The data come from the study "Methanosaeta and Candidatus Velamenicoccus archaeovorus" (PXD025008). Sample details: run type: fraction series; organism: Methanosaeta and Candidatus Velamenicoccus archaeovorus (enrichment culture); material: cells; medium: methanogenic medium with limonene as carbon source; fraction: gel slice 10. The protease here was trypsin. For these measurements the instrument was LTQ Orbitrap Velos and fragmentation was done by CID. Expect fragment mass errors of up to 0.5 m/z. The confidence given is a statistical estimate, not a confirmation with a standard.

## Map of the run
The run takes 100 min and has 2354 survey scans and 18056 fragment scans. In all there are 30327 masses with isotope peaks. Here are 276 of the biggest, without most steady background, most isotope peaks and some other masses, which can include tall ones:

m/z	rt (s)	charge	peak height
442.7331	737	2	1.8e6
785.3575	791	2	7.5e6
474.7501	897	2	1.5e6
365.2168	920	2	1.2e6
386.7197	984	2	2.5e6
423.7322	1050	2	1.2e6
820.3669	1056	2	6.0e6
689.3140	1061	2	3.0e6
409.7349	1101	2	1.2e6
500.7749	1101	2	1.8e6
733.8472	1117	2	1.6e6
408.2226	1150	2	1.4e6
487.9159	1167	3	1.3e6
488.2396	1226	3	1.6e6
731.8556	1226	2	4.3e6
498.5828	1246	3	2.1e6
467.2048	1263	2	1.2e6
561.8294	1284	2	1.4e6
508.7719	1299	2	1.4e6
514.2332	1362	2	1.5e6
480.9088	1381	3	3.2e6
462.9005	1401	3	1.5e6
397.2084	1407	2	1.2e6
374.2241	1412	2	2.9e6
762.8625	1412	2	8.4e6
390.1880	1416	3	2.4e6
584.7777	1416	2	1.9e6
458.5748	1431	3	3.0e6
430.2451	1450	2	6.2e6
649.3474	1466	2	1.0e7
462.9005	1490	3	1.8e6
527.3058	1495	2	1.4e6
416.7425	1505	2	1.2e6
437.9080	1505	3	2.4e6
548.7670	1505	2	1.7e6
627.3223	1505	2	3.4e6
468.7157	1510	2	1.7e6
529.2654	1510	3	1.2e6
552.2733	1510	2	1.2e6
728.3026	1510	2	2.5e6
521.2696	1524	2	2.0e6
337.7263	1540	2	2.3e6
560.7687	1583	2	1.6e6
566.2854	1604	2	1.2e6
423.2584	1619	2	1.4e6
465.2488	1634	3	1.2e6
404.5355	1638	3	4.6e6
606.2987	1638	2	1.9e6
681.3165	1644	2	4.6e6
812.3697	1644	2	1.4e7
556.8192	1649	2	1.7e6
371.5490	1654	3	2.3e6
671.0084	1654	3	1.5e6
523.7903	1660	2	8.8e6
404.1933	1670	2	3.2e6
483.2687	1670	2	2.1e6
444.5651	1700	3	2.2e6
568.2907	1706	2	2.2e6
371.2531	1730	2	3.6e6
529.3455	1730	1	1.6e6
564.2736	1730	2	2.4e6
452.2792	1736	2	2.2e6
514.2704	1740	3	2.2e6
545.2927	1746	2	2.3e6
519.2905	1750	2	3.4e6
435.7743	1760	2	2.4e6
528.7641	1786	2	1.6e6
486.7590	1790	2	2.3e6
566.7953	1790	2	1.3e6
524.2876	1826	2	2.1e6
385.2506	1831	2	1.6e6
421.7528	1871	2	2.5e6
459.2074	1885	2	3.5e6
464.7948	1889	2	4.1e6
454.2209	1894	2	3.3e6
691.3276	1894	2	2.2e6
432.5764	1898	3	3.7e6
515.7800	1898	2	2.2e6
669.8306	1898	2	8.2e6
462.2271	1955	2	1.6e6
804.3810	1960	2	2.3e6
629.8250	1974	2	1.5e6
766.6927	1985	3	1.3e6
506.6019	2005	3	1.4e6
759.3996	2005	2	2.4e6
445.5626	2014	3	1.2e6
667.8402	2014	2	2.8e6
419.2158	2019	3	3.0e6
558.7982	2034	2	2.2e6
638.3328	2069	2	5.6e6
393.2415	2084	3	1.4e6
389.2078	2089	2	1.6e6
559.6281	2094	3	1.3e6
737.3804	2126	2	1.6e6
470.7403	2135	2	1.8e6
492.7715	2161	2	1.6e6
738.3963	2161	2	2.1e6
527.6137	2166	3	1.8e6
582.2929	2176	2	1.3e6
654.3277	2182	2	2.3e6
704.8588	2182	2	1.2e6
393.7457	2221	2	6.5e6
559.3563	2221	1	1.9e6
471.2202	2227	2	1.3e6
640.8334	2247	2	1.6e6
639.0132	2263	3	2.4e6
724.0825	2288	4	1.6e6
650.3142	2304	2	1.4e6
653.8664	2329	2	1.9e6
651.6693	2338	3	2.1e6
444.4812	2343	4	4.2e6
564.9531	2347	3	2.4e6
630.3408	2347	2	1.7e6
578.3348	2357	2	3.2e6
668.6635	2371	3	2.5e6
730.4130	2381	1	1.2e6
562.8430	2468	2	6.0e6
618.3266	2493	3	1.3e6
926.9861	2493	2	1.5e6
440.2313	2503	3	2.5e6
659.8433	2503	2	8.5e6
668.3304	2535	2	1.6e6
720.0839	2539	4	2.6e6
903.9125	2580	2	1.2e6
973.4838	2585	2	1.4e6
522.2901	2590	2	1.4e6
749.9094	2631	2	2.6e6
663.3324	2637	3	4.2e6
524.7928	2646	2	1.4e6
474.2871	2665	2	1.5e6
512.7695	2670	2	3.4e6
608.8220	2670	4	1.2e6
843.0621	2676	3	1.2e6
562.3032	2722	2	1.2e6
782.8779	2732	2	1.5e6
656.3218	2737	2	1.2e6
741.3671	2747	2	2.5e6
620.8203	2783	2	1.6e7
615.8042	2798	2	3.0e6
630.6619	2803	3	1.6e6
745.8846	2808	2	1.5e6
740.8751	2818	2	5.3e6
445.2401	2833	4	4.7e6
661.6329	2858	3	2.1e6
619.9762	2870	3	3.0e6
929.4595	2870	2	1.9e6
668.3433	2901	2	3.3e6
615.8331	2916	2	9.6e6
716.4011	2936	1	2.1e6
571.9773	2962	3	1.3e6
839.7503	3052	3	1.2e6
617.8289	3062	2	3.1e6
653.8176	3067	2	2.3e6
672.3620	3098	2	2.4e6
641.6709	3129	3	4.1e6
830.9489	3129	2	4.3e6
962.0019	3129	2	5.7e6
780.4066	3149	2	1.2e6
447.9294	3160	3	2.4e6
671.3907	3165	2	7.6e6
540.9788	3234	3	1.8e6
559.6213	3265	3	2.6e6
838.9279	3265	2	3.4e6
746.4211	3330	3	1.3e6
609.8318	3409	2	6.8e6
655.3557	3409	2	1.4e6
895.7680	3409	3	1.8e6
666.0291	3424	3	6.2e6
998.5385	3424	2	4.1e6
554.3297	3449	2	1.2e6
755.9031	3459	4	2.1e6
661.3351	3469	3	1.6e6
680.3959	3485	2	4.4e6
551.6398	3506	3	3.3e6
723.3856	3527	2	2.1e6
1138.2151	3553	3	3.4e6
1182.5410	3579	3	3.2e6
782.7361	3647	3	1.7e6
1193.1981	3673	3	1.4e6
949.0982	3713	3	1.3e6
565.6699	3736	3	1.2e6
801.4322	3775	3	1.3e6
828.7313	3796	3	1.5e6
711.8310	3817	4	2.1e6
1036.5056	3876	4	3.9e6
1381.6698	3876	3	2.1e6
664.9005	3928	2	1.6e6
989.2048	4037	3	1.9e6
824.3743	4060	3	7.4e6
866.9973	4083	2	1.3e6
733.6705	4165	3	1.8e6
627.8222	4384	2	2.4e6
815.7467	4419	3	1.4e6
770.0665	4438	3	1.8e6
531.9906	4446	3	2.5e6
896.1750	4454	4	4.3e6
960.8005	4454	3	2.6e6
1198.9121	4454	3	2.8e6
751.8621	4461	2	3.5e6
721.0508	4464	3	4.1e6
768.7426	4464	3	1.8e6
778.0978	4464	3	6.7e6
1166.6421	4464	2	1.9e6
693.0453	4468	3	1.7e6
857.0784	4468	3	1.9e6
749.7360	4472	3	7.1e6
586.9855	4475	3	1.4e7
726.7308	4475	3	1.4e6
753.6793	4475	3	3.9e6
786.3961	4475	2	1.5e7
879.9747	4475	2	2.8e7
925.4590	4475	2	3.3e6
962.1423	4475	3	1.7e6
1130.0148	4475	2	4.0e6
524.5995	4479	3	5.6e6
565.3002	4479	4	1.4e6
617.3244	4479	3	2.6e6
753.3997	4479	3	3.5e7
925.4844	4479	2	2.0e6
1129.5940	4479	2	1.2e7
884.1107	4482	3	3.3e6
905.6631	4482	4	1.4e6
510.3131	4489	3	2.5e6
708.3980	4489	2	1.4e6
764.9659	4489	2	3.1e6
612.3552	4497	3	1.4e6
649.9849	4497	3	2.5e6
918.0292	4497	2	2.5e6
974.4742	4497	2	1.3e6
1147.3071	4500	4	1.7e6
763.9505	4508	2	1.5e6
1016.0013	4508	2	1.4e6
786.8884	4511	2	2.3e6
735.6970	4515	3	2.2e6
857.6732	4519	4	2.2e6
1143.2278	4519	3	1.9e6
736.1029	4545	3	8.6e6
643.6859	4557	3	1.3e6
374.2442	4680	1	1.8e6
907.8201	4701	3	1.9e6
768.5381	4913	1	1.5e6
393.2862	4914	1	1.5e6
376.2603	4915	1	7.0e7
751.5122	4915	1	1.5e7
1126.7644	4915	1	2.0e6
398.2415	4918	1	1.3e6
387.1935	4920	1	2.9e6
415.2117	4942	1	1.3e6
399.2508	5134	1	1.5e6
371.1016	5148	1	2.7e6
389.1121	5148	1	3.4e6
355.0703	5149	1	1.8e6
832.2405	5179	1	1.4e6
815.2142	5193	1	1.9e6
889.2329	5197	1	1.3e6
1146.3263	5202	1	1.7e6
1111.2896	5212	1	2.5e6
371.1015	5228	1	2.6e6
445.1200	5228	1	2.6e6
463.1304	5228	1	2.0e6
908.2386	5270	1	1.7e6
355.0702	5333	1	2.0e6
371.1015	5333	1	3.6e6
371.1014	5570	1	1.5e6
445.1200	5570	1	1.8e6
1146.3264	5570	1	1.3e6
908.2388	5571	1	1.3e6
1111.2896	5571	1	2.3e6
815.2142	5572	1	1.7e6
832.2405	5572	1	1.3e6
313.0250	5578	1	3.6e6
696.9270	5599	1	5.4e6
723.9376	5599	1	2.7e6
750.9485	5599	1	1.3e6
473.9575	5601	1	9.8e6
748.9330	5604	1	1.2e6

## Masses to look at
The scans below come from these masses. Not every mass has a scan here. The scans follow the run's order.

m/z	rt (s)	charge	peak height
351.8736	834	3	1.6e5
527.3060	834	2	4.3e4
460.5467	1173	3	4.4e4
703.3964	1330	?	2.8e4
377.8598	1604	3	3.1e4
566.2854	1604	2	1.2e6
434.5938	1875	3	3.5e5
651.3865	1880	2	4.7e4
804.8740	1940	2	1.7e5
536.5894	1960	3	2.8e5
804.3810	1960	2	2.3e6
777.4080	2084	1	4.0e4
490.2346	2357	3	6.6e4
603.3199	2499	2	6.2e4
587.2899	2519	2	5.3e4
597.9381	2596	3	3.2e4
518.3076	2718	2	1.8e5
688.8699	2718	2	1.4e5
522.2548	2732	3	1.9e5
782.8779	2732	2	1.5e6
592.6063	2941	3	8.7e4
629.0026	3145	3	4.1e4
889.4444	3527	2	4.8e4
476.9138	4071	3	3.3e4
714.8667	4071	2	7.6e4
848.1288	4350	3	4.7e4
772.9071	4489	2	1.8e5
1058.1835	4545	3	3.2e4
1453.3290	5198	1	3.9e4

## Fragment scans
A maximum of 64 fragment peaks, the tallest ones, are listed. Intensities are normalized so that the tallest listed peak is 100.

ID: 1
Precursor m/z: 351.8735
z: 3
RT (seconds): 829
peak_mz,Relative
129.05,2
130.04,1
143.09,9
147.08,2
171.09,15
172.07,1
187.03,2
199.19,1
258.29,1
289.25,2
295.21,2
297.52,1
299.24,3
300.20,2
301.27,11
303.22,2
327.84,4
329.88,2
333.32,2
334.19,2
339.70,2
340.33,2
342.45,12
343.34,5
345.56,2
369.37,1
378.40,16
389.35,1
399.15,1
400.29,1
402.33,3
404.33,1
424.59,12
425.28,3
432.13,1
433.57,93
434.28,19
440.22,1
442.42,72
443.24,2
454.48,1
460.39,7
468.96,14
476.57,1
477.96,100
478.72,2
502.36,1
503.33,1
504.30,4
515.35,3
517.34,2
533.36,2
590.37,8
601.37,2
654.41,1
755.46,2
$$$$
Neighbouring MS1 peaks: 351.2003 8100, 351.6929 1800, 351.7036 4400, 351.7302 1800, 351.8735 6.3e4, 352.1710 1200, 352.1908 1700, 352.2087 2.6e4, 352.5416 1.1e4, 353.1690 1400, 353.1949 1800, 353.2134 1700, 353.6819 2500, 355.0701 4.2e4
Candidate: VAQTGHSLLK
How sure: confident, 99%
Marked peaks: y4 460.39, y6 2+ 327.84, y7 2+ 378.40, y8 2+ 442.42, y9 2+ 477.96, b2 171.09, y8-H2O 2+ 433.57, y9-H2O 2+ 468.96, a2 143.09

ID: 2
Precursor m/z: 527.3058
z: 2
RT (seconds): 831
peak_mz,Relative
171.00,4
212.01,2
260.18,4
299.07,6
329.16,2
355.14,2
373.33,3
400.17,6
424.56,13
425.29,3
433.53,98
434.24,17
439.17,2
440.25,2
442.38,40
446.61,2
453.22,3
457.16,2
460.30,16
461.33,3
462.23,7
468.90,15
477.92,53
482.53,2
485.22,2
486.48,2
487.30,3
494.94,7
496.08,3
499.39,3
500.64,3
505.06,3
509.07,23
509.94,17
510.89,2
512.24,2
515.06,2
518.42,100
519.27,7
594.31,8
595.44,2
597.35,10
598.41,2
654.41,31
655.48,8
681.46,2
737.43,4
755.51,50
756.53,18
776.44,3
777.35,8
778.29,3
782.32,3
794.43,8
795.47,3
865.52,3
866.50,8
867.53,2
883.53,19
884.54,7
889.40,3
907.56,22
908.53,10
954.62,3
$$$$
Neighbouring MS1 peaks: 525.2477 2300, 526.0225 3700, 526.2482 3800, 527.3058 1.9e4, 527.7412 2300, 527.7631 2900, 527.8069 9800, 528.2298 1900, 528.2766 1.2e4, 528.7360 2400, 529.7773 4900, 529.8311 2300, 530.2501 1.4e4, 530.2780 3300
Same neutral mass as scan 1, at another charge and at about the same time. The peaks in common include scan 1's b2, y4, y8 2+ and y9 2+.
Candidate: VAQTGHSLLK
How sure: confident, 99%
Marked peaks: y2 260.18, y3 373.33, y4 460.30, y5 597.35, y6 654.41, y7 755.51, y8 883.53, y8 2+ 442.38, y9 954.62, y9 2+ 477.92, b2 171.00, b4 400.17, b5 457.16, b6 594.31, b7 681.46, b8 794.43, b9 907.56, y7-H2O 737.43, y8-H2O 865.52, y8-NH3 866.50, y9-H2O 2+ 468.90, b5-NH3 440.25, b8-H2O 776.44, b8-NH3 777.35, prec-H2O 2+ 518.42, y4 13C 461.33, b6 13C 595.44, y5 13C 598.41, y6 13C 655.48, y7 13C 756.53, b8-NH3 13C 778.29, b8 13C 795.47, y8-NH3 13C 867.53, y8 13C 884.54, b9 13C 908.53

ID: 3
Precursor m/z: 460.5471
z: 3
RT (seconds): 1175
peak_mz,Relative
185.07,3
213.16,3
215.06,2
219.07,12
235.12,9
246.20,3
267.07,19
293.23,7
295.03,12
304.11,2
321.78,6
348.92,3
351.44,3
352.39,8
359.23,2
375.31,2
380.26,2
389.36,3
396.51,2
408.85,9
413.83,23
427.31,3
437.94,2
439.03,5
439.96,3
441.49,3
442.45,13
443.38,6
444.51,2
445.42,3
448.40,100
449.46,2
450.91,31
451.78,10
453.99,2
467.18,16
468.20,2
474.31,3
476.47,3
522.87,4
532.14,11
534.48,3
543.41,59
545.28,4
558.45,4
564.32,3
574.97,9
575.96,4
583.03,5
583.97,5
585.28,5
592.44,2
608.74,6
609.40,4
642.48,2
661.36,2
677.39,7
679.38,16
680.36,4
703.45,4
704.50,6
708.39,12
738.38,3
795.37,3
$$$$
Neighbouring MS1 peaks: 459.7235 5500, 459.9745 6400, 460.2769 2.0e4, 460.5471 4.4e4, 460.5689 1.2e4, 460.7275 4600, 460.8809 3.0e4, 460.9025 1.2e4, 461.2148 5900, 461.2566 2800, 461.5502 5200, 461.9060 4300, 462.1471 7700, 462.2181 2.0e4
Candidate: YMGDPHSGSTSIK
How sure: probable, 90%
Marked peaks: y4 448.40, y6 592.44, y7 679.38, y8 2+ 408.85, y11 2+ 543.41, b2 295.03, b3 352.39, b4 467.18, b5 564.32, a2 or y8-H2O 3+ 267.07, y4 13C 449.46, b4 13C 468.20, y7 13C 680.36

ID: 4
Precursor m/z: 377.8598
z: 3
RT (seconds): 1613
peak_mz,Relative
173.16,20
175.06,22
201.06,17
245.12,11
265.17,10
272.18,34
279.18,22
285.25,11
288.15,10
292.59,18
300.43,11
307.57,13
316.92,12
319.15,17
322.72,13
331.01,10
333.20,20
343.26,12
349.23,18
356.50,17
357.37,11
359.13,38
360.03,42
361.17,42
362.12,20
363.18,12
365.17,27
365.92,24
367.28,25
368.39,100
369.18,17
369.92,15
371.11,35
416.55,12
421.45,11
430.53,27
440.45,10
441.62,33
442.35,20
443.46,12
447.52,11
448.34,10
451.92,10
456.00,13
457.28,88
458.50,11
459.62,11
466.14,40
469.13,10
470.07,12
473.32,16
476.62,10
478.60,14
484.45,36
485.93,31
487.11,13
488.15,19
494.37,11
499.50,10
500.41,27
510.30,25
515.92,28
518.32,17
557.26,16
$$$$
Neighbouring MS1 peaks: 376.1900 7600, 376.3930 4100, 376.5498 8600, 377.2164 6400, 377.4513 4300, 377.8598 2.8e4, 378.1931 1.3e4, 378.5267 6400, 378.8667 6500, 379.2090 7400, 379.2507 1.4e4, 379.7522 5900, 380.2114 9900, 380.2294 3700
Candidate: SISEASGDIPR
How sure: confident, 98%
Marked peaks: y1 175.06, y2 272.18, y4 500.41, y5 557.26, y6 2+ 322.72, y9 2+ 466.14, b2 201.06, b5 488.15, y5 2+ or b6-H2O 2+ 279.18, b3 or b6 2+ 288.15

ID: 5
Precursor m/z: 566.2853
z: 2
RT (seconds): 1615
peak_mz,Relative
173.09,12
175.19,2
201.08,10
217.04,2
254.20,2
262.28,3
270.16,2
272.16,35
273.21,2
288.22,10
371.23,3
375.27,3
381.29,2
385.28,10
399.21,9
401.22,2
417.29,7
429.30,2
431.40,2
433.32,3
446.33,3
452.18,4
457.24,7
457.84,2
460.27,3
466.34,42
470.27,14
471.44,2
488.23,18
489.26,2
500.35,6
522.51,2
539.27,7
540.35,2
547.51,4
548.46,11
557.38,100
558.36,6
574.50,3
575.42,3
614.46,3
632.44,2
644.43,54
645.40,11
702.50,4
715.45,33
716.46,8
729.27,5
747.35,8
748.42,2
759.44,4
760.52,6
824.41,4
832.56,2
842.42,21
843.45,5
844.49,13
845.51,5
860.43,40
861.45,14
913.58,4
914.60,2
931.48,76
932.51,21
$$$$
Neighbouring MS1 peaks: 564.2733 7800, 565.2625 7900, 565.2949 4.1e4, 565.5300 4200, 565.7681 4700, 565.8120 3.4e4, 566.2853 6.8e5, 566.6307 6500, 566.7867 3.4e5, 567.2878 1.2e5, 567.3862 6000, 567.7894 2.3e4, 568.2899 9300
The same neutral mass as scan 4, at another charge and at about the same time. Recurring here: that scan's b2, b5, y1, y2, y4 and y9 2+.
Candidate: SISEASGDIPR
How sure: confident, 99%
Marked peaks: y1 175.19, y2 272.16, y3 385.28, y4 500.35, y6 644.43, y7 715.45, y8 844.49, y9 931.48, y9 2+ 466.34, b2 201.08, b3 288.22, b4 417.29, b5 488.23, b6 575.42, b7 632.44, b8 747.35, b9 860.43, y2-H2O 254.20, y5-H2O 539.27, b3-H2O 270.16, b4-H2O 399.21, b5-H2O 470.27, b8-H2O 729.27, b9-H2O 842.42, a2 173.09, a5 460.27, b5-H2O 13C 471.44, b5 13C 489.26, y6 13C 645.40, y7 13C 716.46, b8 13C 748.42, b9-H2O 13C 843.45, y8 13C 845.51, b9 13C 861.45, y9 13C 932.51

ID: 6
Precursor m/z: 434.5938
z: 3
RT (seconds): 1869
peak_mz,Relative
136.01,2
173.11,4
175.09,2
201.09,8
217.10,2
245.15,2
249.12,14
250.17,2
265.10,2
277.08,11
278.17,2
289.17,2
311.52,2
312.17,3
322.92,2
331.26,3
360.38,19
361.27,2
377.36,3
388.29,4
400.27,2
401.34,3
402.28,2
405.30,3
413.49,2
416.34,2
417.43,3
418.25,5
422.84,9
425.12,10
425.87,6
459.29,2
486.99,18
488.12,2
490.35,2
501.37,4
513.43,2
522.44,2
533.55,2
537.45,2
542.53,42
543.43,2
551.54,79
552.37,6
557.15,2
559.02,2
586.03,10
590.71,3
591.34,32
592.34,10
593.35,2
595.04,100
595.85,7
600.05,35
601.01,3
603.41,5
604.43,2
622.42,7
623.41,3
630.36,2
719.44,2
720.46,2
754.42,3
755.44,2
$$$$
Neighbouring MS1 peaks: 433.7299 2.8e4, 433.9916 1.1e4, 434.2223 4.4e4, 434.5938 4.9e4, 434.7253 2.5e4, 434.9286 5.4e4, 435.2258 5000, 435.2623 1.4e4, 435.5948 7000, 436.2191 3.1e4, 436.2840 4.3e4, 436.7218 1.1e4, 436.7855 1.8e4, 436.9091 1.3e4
Candidate: LSETKLEIVAAK
How sure: confident, 99%
Marked peaks: y4 388.29, y5 501.37, y6 630.36, y9 2+ 486.99, y10 2+ 551.54, y11 2+ 595.04, b7 2+ 401.34, y11-H2O 2+ 586.03, b3-H2O 312.17, a2 173.11, y10-H2O 2+ or b10 2+ 542.53

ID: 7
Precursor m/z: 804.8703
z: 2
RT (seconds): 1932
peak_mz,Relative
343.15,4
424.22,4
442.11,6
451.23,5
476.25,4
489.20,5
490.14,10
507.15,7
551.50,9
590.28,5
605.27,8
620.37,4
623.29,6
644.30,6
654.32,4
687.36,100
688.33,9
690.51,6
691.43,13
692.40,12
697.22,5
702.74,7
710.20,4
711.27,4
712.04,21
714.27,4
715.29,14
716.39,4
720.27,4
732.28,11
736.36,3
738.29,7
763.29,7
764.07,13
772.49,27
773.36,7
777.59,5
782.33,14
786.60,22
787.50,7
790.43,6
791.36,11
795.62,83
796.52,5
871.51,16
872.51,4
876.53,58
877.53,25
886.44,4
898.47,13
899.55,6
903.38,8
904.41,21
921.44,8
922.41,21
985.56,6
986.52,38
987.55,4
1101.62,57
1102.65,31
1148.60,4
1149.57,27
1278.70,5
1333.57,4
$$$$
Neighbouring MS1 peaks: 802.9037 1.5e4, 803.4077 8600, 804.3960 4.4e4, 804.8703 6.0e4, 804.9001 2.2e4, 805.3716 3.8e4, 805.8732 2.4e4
Candidate: SVGSEYN[+0.9840]ALPNAEEK
How sure: confident, 98%
Marked peaks: y4 476.25, y5 590.28, y6 687.36, y8 871.51, y9 986.52, y10 1149.57, y11 1278.70, y13 2+ 712.04, b6 623.29, b7 738.29, b9 922.41, b13 1333.57, b6-H2O 605.27, b7-H2O 720.27, b8-H2O 791.36, b9-H2O 904.41, prec-H2O 2+ 795.62, y6 13C 688.33, y8 13C 872.51, y9 13C 987.55

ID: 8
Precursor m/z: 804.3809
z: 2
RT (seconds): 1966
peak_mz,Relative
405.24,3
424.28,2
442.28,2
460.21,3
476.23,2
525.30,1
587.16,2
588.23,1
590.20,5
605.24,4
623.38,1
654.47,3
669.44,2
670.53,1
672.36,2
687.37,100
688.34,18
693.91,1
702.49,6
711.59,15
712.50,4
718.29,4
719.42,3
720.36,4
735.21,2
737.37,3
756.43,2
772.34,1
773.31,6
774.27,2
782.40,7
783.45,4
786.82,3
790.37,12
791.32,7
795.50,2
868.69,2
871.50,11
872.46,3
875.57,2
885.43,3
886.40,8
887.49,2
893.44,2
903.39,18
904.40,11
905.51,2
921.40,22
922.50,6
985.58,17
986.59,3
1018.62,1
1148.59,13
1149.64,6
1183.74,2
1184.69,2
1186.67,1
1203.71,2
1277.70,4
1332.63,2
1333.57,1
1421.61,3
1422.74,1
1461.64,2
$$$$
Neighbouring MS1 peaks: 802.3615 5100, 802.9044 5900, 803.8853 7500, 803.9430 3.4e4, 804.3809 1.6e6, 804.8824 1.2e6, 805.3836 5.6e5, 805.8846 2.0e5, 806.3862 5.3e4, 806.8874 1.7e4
Relative to scan 7, the neutral mass is about 0.98 Da lighter. Recurring here: that scan's y4, y5, y6, y8 and y13 2+.
Candidate: SVGSEYNALPNAEEK
How sure: confident, 99%
Marked peaks: y3 405.24, y4 476.23, y5 590.20, y6 687.37, y8 871.50, y9 985.58, y10 1148.59, y11 1277.70, y13 1421.61, y13 2+ 711.59, b5 460.21, b7 737.37, b9 921.40, b12 1203.71, b13 1332.63, y7-H2O 782.40, y13-H2O 2+ 702.49, b5-H2O 442.28, b6-H2O 605.24, b7-NH3 720.36, b8-H2O 790.37, b9-H2O 903.39, prec-H2O 2+ 795.50, y6 13C 688.34, y8 13C 872.46, b9 13C 922.50, y9 13C 986.59, y10 13C 1149.64, b13 13C 1333.57, y13 13C 1422.74

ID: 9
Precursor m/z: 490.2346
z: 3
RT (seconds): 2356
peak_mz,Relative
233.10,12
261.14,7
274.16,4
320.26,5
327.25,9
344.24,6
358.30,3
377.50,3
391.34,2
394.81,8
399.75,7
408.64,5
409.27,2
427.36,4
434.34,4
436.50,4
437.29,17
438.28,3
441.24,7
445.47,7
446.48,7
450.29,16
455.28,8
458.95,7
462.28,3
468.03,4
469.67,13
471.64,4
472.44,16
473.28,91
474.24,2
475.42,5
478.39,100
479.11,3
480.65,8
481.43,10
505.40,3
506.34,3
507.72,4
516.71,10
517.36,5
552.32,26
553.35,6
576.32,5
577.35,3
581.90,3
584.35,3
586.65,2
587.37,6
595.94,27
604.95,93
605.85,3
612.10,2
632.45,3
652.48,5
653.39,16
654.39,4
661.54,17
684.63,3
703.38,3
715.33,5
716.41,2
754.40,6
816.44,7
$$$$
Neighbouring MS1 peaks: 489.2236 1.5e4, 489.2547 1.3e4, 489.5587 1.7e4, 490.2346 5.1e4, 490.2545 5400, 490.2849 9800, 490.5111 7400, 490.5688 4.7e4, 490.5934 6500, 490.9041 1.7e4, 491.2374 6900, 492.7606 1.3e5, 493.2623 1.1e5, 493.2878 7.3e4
Candidate: FLGHEMTTDYVR
How sure: confident, 99%
Marked peaks: y2 274.16, y3 437.29, y4 552.32, y5 653.39, y5 2+ 327.25, y6 754.40, y9 2+ 576.32, y10 2+ 604.95, y11 2+ 661.54, b2 261.14, b4 455.28, b5 584.35, b6 715.33, b7 816.44, b9 2+ 516.71, y10-H2O 2+ 595.94, b8-H2O 2+ 450.29, y3 13C 438.28, y4 13C 553.35, y5 13C 654.39, b6 13C 716.41

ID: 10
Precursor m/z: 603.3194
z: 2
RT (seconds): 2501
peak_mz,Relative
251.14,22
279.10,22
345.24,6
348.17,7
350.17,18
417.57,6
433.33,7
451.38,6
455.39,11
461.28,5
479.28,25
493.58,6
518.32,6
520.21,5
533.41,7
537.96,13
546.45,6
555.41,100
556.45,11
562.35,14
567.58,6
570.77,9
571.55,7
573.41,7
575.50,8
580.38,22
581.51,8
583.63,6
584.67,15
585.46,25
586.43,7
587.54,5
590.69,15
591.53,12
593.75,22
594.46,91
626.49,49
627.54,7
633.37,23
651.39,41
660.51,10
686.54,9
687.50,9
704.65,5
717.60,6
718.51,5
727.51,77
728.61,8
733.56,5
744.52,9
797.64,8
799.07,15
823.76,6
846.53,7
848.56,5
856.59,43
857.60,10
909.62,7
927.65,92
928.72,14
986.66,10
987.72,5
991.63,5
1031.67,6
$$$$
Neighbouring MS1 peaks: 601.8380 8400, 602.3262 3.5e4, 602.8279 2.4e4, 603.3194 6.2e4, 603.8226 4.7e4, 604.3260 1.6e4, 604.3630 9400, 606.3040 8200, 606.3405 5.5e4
Candidate: MFAETAPIAVR
How sure: confident, 99%
Marked peaks: y3 345.24, y5 555.41, y6 626.49, y7 727.51, y8 856.59, y9 927.65, y10 2+ 537.96, b2 279.10, b3 350.17, b4 479.28, b5 580.38, b6 651.39, b10 1031.67, y9-H2O 909.62, y9-H2O 2+ 455.39, b4-H2O 461.28, b5-H2O 562.35, b6-H2O 633.37, a2 251.14, a4 451.38, prec-H2O 2+ 594.46, y5 13C 556.45, b5 13C 581.51, y6 13C 627.54, y7 13C 728.61, y8 13C 857.60, y9 13C 928.72

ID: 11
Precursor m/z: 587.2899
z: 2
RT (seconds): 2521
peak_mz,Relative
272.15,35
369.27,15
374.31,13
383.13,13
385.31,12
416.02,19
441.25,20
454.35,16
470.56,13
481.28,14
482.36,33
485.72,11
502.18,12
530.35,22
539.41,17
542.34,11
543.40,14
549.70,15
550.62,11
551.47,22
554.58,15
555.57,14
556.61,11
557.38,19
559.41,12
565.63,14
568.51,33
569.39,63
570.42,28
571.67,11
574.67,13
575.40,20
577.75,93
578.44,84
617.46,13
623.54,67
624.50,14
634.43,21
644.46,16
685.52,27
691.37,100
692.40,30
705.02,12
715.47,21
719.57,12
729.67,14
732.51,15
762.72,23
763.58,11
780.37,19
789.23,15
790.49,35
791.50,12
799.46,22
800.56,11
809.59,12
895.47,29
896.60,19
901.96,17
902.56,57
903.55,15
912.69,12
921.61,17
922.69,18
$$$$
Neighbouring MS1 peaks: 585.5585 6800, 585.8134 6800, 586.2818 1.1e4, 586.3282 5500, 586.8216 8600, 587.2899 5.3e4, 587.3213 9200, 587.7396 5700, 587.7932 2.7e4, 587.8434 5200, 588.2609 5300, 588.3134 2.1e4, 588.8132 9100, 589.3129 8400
Compared with scan 4, this peptide measures about 42.01 Da heavier. The peaks in common include scan 4's y2 and y5. Moved by the same mass: scan 4's b5 to 530.35.
Candidate: [+42.0106]-SISEASGDIPR
How sure: probable, 95%
Marked peaks: y2 272.15, y3 385.31, y5 557.38, y6 644.46, y7 715.47, b5 530.35, b9 902.56, y4-H2O 482.36, y5-H2O 539.41, b4-H2O 441.25, prec-H2O 2+ 578.44, b9 13C 903.55

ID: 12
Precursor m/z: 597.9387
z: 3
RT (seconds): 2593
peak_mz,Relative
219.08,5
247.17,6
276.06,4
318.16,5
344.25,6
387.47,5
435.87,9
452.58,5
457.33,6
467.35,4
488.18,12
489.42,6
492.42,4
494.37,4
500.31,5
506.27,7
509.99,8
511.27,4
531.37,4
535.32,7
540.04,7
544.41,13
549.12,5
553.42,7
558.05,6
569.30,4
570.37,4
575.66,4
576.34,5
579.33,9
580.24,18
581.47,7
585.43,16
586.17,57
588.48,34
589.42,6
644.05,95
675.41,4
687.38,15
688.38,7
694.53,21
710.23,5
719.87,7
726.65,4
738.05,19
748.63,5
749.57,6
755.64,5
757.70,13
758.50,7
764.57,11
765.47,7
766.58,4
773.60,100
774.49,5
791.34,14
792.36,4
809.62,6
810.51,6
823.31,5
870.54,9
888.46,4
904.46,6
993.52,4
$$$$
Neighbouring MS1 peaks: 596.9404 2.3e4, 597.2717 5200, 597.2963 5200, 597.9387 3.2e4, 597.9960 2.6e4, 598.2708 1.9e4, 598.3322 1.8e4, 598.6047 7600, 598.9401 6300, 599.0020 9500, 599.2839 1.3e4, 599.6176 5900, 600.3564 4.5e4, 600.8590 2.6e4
Candidate: M[+15.9949]HYEDVINSPGEWAK
How sure: probable, 90%
Marked peaks: y6 687.38, y8 888.46, b6 791.34, b7 904.46, b8 2+ 509.99, b9 2+ 553.42, y8-H2O 2+ 435.87, b9-H2O 2+ 544.41, y6 13C 688.38, b6 13C 792.36

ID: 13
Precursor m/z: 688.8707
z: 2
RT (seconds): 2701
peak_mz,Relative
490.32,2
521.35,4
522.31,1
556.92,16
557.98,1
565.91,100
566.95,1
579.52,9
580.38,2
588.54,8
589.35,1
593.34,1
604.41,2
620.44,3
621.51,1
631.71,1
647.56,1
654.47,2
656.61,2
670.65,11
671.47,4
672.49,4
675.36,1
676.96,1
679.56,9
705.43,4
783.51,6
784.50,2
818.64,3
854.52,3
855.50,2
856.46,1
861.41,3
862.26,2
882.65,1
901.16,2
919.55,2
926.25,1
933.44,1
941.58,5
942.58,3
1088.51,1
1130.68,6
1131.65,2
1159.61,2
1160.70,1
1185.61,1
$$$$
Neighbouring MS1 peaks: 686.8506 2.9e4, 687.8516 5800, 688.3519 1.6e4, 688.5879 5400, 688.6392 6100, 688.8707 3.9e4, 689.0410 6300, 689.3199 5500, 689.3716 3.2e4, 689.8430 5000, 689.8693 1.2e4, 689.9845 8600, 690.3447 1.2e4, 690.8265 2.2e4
Candidate: FVPNTLTNPAFR
How sure: confident, 99%
Marked peaks: y4 490.32, y5 604.41, y6 705.43, y7 818.64, y10 1130.68, y10 2+ 565.91, b6 672.49, y10-H2O 2+ 556.92, y10 13C 1131.65

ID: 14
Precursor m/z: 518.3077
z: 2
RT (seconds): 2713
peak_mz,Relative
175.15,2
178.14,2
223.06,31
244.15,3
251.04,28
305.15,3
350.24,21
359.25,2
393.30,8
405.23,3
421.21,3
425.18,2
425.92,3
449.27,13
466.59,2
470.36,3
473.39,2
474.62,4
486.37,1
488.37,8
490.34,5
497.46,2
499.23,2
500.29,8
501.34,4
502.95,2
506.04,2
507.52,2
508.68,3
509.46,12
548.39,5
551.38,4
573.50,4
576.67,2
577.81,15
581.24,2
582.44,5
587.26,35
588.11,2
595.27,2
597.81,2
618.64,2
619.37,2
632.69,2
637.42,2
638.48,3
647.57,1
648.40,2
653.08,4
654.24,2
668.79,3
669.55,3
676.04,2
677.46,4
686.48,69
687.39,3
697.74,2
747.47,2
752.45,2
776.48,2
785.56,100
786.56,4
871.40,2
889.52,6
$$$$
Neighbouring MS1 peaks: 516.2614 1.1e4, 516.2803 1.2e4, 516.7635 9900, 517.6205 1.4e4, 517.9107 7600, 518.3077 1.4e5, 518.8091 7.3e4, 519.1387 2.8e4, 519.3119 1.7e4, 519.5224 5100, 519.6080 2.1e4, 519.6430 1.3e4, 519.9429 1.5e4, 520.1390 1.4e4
Candidate: SYVVVEVLK
How sure: confident, 99%
Marked peaks: y3 359.25, y4 488.37, y5 587.26, y6 686.48, y7 785.56, y7 2+ 393.30, b2 251.04, b3 350.24, b4 449.27, b5 548.39, b6 677.46, b7 776.48, b8 889.52, y4-H2O 470.36, y6-NH3 669.55, a2 223.06, prec-H2O 2+ 509.46, y5 13C 588.11, y6 13C 687.39, y7 13C 786.56

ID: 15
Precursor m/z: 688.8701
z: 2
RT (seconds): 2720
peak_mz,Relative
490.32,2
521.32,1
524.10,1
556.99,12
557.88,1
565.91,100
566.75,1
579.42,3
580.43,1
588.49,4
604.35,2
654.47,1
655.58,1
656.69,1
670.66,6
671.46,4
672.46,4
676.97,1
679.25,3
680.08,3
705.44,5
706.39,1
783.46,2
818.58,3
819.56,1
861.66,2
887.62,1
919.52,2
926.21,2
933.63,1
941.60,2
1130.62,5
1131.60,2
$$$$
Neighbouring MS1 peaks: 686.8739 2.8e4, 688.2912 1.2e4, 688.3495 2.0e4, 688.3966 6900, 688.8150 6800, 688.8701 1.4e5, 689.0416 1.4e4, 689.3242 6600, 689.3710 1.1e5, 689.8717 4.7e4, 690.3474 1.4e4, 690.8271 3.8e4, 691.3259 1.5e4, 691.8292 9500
The same precursor as scan 13 and at about the same time. The peaks in common include that scan's b6, y4, y5, y6, y7, y10 and y10 2+.
Candidate: FVPNTLTNPAFR
How sure: confident, 99%
Marked peaks: y4 490.32, y5 604.35, y6 705.44, y7 818.58, y10 1130.62, y10 2+ 565.91, b6 672.46, y10-H2O 2+ 556.99, y6 13C 706.39, y7 13C 819.56, y10 13C 1131.60

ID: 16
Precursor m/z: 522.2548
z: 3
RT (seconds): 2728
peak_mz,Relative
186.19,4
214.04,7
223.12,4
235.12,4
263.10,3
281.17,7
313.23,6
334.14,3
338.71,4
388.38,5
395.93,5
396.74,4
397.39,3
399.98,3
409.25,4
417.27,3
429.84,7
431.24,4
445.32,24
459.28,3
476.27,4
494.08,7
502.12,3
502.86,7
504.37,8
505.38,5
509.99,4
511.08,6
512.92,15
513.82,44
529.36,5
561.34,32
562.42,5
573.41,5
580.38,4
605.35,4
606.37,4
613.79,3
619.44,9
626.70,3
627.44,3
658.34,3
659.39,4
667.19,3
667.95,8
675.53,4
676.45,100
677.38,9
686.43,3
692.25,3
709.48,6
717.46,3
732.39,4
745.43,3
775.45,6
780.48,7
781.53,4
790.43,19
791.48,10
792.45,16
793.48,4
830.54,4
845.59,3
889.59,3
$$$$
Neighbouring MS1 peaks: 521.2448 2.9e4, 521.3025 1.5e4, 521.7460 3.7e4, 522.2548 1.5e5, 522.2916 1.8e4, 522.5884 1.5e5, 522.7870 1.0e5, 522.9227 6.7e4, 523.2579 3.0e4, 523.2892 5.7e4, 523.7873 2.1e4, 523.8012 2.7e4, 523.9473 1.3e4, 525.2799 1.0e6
Candidate: NVVSEFNVDPTESK
How sure: confident, 99%
Marked peaks: y5 561.34, y7 775.45, y7 2+ 388.38, b3 313.23, b5 529.36, b7 790.43, a2 186.19, y8 2+ or b8 2+ 445.32, y5 13C 562.42, b7 13C 791.48

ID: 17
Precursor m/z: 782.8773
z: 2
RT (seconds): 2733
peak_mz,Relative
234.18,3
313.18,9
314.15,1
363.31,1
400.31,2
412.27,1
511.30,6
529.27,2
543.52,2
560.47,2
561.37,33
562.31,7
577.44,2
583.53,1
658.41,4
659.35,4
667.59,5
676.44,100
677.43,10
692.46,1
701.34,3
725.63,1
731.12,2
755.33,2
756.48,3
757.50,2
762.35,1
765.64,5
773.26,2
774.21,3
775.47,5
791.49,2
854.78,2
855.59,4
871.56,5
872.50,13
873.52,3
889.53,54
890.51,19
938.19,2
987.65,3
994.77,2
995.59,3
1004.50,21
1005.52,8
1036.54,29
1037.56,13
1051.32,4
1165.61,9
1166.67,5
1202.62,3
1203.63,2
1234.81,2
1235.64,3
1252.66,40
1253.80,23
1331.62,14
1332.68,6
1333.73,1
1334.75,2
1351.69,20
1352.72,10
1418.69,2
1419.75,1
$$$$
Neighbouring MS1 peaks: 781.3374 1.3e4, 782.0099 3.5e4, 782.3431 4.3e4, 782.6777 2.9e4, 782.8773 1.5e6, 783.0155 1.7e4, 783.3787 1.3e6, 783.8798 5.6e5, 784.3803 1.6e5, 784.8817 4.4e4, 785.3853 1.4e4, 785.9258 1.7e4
The same neutral mass as scan 16, in a different charge state and at about the same time. Recurring here: that scan's b3, b5, y5 and y7.
Candidate: NVVSEFNVDPTESK
How sure: confident, 99%
Marked peaks: y2 234.18, y3 363.31, y5 561.37, y7 775.47, y8 889.53, y9 1036.54, y10 1165.61, y11 1252.66, y12 1351.69, b3 313.18, b4 400.31, b5 529.27, b9 1004.50, b11 1202.62, b12 1331.62, b13 1418.69, y11-NH3 1235.64, b5-H2O 511.30, b9-NH3 987.65, y6 or b6 676.44, b8-NH3 or y8-NH3 872.50, y5 13C 562.31, y8 13C 890.51, b9 13C 1005.52, y9 13C 1037.56, y10 13C 1166.67, b11 13C 1203.63, y11 13C 1253.80, b12 13C 1332.68, y12 13C 1352.72, b13 13C 1419.75

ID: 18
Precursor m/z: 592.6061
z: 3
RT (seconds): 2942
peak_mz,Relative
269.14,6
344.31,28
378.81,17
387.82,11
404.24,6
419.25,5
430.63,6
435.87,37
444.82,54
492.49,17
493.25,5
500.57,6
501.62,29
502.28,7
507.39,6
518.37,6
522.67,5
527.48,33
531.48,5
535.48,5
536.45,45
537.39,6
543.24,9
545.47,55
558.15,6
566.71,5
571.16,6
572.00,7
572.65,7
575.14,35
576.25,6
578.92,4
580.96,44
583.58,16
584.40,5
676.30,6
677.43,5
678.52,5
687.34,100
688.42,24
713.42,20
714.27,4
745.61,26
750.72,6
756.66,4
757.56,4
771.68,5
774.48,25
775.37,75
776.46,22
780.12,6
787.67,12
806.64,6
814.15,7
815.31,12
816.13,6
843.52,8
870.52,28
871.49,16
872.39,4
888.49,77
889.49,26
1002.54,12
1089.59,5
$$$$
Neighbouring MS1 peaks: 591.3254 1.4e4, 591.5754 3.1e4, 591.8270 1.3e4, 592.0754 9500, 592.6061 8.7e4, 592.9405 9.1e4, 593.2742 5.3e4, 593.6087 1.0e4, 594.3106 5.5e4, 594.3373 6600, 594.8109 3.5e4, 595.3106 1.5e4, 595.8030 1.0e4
Against scan 12, the neutral mass is about 16.00 Da lighter. The peaks in common include scan 12's y6. Shifted by that mass, divided by the ion's charge: scan 12's b6 to 775.37, b9 2+ to 545.47.
Candidate: MHYEDVINSPGEWAK
How sure: confident, 99%
Marked peaks: y6 687.34, y6 2+ 344.31, y7 774.48, y7 2+ 387.82, b2 269.14, b5 676.30, b6 775.37, b8 1002.54, b9 1089.59, b9 2+ 545.47, b13 2+ 780.12, b14 2+ 815.31, y7-H2O 2+ 378.81, y9-H2O 2+ 492.49, y13-H2O 2+ 745.61, b4-H2O 543.24, b9-H2O 2+ 536.45, b7-H2O 2+ or y8-H2O 2+ 435.87, y8 2+ or b7 2+ 444.82, y9 2+ or b8 2+ 501.62, y8-H2O or b7-H2O 870.52, y8 or b7 888.49, y6 13C 688.42, b6 13C 776.46

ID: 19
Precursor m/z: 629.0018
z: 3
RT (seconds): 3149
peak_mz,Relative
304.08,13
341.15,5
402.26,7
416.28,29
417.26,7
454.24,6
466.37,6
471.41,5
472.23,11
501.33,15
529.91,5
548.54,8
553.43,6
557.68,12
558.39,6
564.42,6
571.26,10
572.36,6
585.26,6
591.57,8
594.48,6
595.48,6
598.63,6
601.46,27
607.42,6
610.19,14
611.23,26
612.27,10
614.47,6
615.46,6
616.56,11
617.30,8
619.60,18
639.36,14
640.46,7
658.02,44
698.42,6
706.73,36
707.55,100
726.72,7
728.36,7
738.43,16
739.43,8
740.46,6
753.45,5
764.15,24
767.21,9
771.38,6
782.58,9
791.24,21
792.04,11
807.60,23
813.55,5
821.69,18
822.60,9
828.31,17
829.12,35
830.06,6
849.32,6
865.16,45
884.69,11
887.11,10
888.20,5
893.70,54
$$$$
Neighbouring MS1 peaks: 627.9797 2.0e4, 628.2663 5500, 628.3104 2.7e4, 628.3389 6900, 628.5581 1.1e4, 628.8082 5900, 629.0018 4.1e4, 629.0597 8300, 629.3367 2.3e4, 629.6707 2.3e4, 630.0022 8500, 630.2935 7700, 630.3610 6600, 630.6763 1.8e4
Candidate: VGDSLVLSIPEKDIDER
How sure: confident, 99%
Marked peaks: y2 304.08, y8 2+ 501.33, y9 2+ 557.68, y10 2+ 601.46, y11 2+ 658.02, y12 2+ 707.55, y13 2+ 764.15, y14 2+ 807.60, y15 2+ 865.16, y16 2+ 893.70, b5 472.23, b6 571.26, b8 771.38, b4-H2O 341.15, b5-H2O 454.24, b15-H2O 2+ 782.58, b9 or y16-H2O 2+ 884.69

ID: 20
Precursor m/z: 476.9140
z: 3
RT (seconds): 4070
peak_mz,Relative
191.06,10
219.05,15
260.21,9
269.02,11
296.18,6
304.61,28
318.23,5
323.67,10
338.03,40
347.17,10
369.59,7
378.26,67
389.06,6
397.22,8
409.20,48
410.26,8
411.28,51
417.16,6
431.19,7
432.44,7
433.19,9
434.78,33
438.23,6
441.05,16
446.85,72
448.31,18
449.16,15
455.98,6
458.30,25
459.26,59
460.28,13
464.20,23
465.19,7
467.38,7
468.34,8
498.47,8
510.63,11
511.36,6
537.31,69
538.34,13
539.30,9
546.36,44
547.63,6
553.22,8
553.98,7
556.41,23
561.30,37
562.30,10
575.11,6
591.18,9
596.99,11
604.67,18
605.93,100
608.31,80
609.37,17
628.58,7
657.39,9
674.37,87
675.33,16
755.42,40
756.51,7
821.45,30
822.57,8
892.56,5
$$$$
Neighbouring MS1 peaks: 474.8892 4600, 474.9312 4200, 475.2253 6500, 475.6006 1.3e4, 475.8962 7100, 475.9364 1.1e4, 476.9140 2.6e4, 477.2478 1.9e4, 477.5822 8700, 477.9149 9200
Candidate: AFVDQIFAQAYR
How sure: confident, 99%
Marked peaks: y3 409.20, y4 537.31, y5 608.31, y6 755.42, y6 2+ 378.26, y7 2+ 434.78, y9 2+ 556.41, y10 2+ 605.93, b2 219.05, b3 318.23, b4 433.19, b5 561.30, b6 674.37, b7 821.45, b7 2+ 411.28, b8 892.56, b8 2+ 446.85, b10 2+ 546.36, y10-H2O 2+ 596.99, b6-NH3 657.39, a2 191.06, b6 2+ or y2 338.03, y3 13C 410.26, y4 13C 538.34, b5 13C 562.30, y5 13C 609.37, b6 13C 675.33, y6 13C 756.51, b7 13C 822.57

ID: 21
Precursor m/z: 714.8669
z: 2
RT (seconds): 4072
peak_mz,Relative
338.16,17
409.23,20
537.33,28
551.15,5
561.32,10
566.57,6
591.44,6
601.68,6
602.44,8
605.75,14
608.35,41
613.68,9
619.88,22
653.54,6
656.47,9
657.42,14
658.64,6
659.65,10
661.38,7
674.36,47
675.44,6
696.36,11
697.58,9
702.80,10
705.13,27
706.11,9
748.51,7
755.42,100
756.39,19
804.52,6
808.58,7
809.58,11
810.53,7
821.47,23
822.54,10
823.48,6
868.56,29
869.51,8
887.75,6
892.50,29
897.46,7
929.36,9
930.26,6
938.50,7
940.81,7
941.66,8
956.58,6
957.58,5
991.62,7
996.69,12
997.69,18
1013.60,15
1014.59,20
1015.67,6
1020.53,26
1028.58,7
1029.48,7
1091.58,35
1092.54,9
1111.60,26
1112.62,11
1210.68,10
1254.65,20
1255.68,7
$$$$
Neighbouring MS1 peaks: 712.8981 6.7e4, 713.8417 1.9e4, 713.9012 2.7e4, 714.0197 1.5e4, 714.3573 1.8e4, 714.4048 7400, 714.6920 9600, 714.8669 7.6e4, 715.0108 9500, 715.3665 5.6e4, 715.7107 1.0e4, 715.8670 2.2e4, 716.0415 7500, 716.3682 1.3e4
The same neutral mass as scan 20, at another charge and at about the same time. Shared peaks include that scan's b6, b7, b8, y3, y4, y5, y6 and y10 2+.
Candidate: AFVDQIFAQAYR
How sure: confident, 99%
Marked peaks: y2 338.16, y3 409.23, y4 537.33, y5 608.35, y6 755.42, y7 868.56, y8 996.69, y9 1111.60, y10 1210.68, y10 2+ 605.75, b5 561.32, b6 674.36, b7 821.47, b8 892.50, b9 1020.53, b10 1091.58, b11 1254.65, b6-H2O 656.47, b6-NH3 657.42, b7-NH3 804.52, b6 13C 675.44, y6 13C 756.39, b7 13C 822.54, y7 13C 869.51, b10 13C 1092.54, y9 13C 1112.62, b11 13C 1255.68

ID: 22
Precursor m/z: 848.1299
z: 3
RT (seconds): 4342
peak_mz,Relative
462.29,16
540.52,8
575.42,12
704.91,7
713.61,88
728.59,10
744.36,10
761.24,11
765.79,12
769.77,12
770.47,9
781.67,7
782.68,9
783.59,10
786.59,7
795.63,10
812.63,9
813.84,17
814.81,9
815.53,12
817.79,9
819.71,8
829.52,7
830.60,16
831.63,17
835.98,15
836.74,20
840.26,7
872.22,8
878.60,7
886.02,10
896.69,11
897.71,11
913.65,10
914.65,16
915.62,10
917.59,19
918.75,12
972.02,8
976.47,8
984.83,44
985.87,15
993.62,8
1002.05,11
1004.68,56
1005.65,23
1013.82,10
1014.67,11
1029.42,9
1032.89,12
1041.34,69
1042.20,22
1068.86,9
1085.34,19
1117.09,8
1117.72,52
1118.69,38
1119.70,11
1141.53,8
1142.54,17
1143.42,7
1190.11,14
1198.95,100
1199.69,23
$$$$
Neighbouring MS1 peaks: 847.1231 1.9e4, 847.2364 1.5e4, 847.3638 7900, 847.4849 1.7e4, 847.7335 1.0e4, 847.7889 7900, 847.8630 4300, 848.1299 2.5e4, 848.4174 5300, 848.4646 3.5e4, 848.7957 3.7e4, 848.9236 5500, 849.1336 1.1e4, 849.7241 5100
Candidate: LNQLASTSVVQANVISDNIISDIK
How sure: probable, 90%
Marked peaks: y4 462.29, y5 575.42, y8 917.59, y9 1004.68, y10 1117.72, y14 2+ 765.79, y19 2+ 1002.05, b5 540.52, b7 728.59, b8 815.53, b9 914.65, b14 2+ 713.61, b16 2+ 813.84, b19 2+ 984.83, b20 2+ 1041.34, b23 2+ 1198.95, b9 13C 915.62, y8 13C 918.75, y9 13C 1005.65, y10 13C 1118.69

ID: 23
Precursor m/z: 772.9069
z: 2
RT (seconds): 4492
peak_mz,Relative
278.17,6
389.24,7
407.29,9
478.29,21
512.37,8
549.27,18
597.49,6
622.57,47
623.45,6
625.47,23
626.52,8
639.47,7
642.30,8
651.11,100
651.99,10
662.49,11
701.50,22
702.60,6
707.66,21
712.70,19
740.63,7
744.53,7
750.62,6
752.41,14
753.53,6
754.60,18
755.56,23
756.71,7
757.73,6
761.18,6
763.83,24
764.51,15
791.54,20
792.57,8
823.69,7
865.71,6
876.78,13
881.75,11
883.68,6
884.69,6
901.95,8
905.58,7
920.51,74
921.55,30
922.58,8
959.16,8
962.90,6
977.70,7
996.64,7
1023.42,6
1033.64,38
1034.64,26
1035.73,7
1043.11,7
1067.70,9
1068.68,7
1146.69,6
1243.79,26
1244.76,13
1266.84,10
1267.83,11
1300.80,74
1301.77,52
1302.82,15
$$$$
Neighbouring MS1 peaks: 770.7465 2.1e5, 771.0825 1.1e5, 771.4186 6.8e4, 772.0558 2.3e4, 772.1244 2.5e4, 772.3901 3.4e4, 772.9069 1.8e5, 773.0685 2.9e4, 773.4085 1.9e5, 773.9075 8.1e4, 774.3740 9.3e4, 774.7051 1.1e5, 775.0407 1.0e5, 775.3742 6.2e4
Candidate: MIGPIIEELAAEMK
How sure: confident, 99%
Marked peaks: y2 278.17, y3 407.29, y4 478.29, y5 549.27, y6 662.49, y7 791.54, y8 920.51, y9 1033.64, y10 1146.69, y11 1243.79, y11 2+ 622.57, y12 1300.80, y12 2+ 651.11, y13 2+ 707.66, b5 512.37, b6 625.47, b7 754.60, b8 883.68, b9 996.64, b10 1067.70, b12 1267.83, y3-H2O 389.24, a6 597.49, prec-H2O 2+ 763.83, b6 13C 626.52, y7 13C 792.57, y8 13C 921.55, y9 13C 1034.64, b10 13C 1068.68, y11 13C 1244.76, y12 13C 1301.77

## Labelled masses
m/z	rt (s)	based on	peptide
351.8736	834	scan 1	VAQTGHSLLK
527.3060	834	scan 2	VAQTGHSLLK
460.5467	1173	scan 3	YMGDPHSGSTSIK
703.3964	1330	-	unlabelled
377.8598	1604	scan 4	SISEASGDIPR
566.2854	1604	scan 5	SISEASGDIPR
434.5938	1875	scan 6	LSETKLEIVAAK
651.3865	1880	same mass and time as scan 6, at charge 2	LSETKLEIVAAK
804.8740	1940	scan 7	SVGSEYN[+0.9840]ALPNAEEK
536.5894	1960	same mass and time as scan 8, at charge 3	SVGSEYNALPNAEEK
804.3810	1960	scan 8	SVGSEYNALPNAEEK
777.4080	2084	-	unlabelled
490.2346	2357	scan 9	FLGHEMTTDYVR
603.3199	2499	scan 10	MFAETAPIAVR
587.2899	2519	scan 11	[+42.0106]-SISEASGDIPR
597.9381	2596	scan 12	M[+15.9949]HYEDVINSPGEWAK
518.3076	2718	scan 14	SYVVVEVLK
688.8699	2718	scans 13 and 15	FVPNTLTNPAFR
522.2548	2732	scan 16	NVVSEFNVDPTESK
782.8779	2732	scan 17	NVVSEFNVDPTESK
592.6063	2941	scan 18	MHYEDVINSPGEWAK
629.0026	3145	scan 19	VGDSLVLSIPEKDIDER
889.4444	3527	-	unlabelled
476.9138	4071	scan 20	AFVDQIFAQAYR
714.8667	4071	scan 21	AFVDQIFAQAYR
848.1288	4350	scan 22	LNQLASTSVVQANVISDNIISDIK
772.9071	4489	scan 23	MIGPIIEELAAEMK
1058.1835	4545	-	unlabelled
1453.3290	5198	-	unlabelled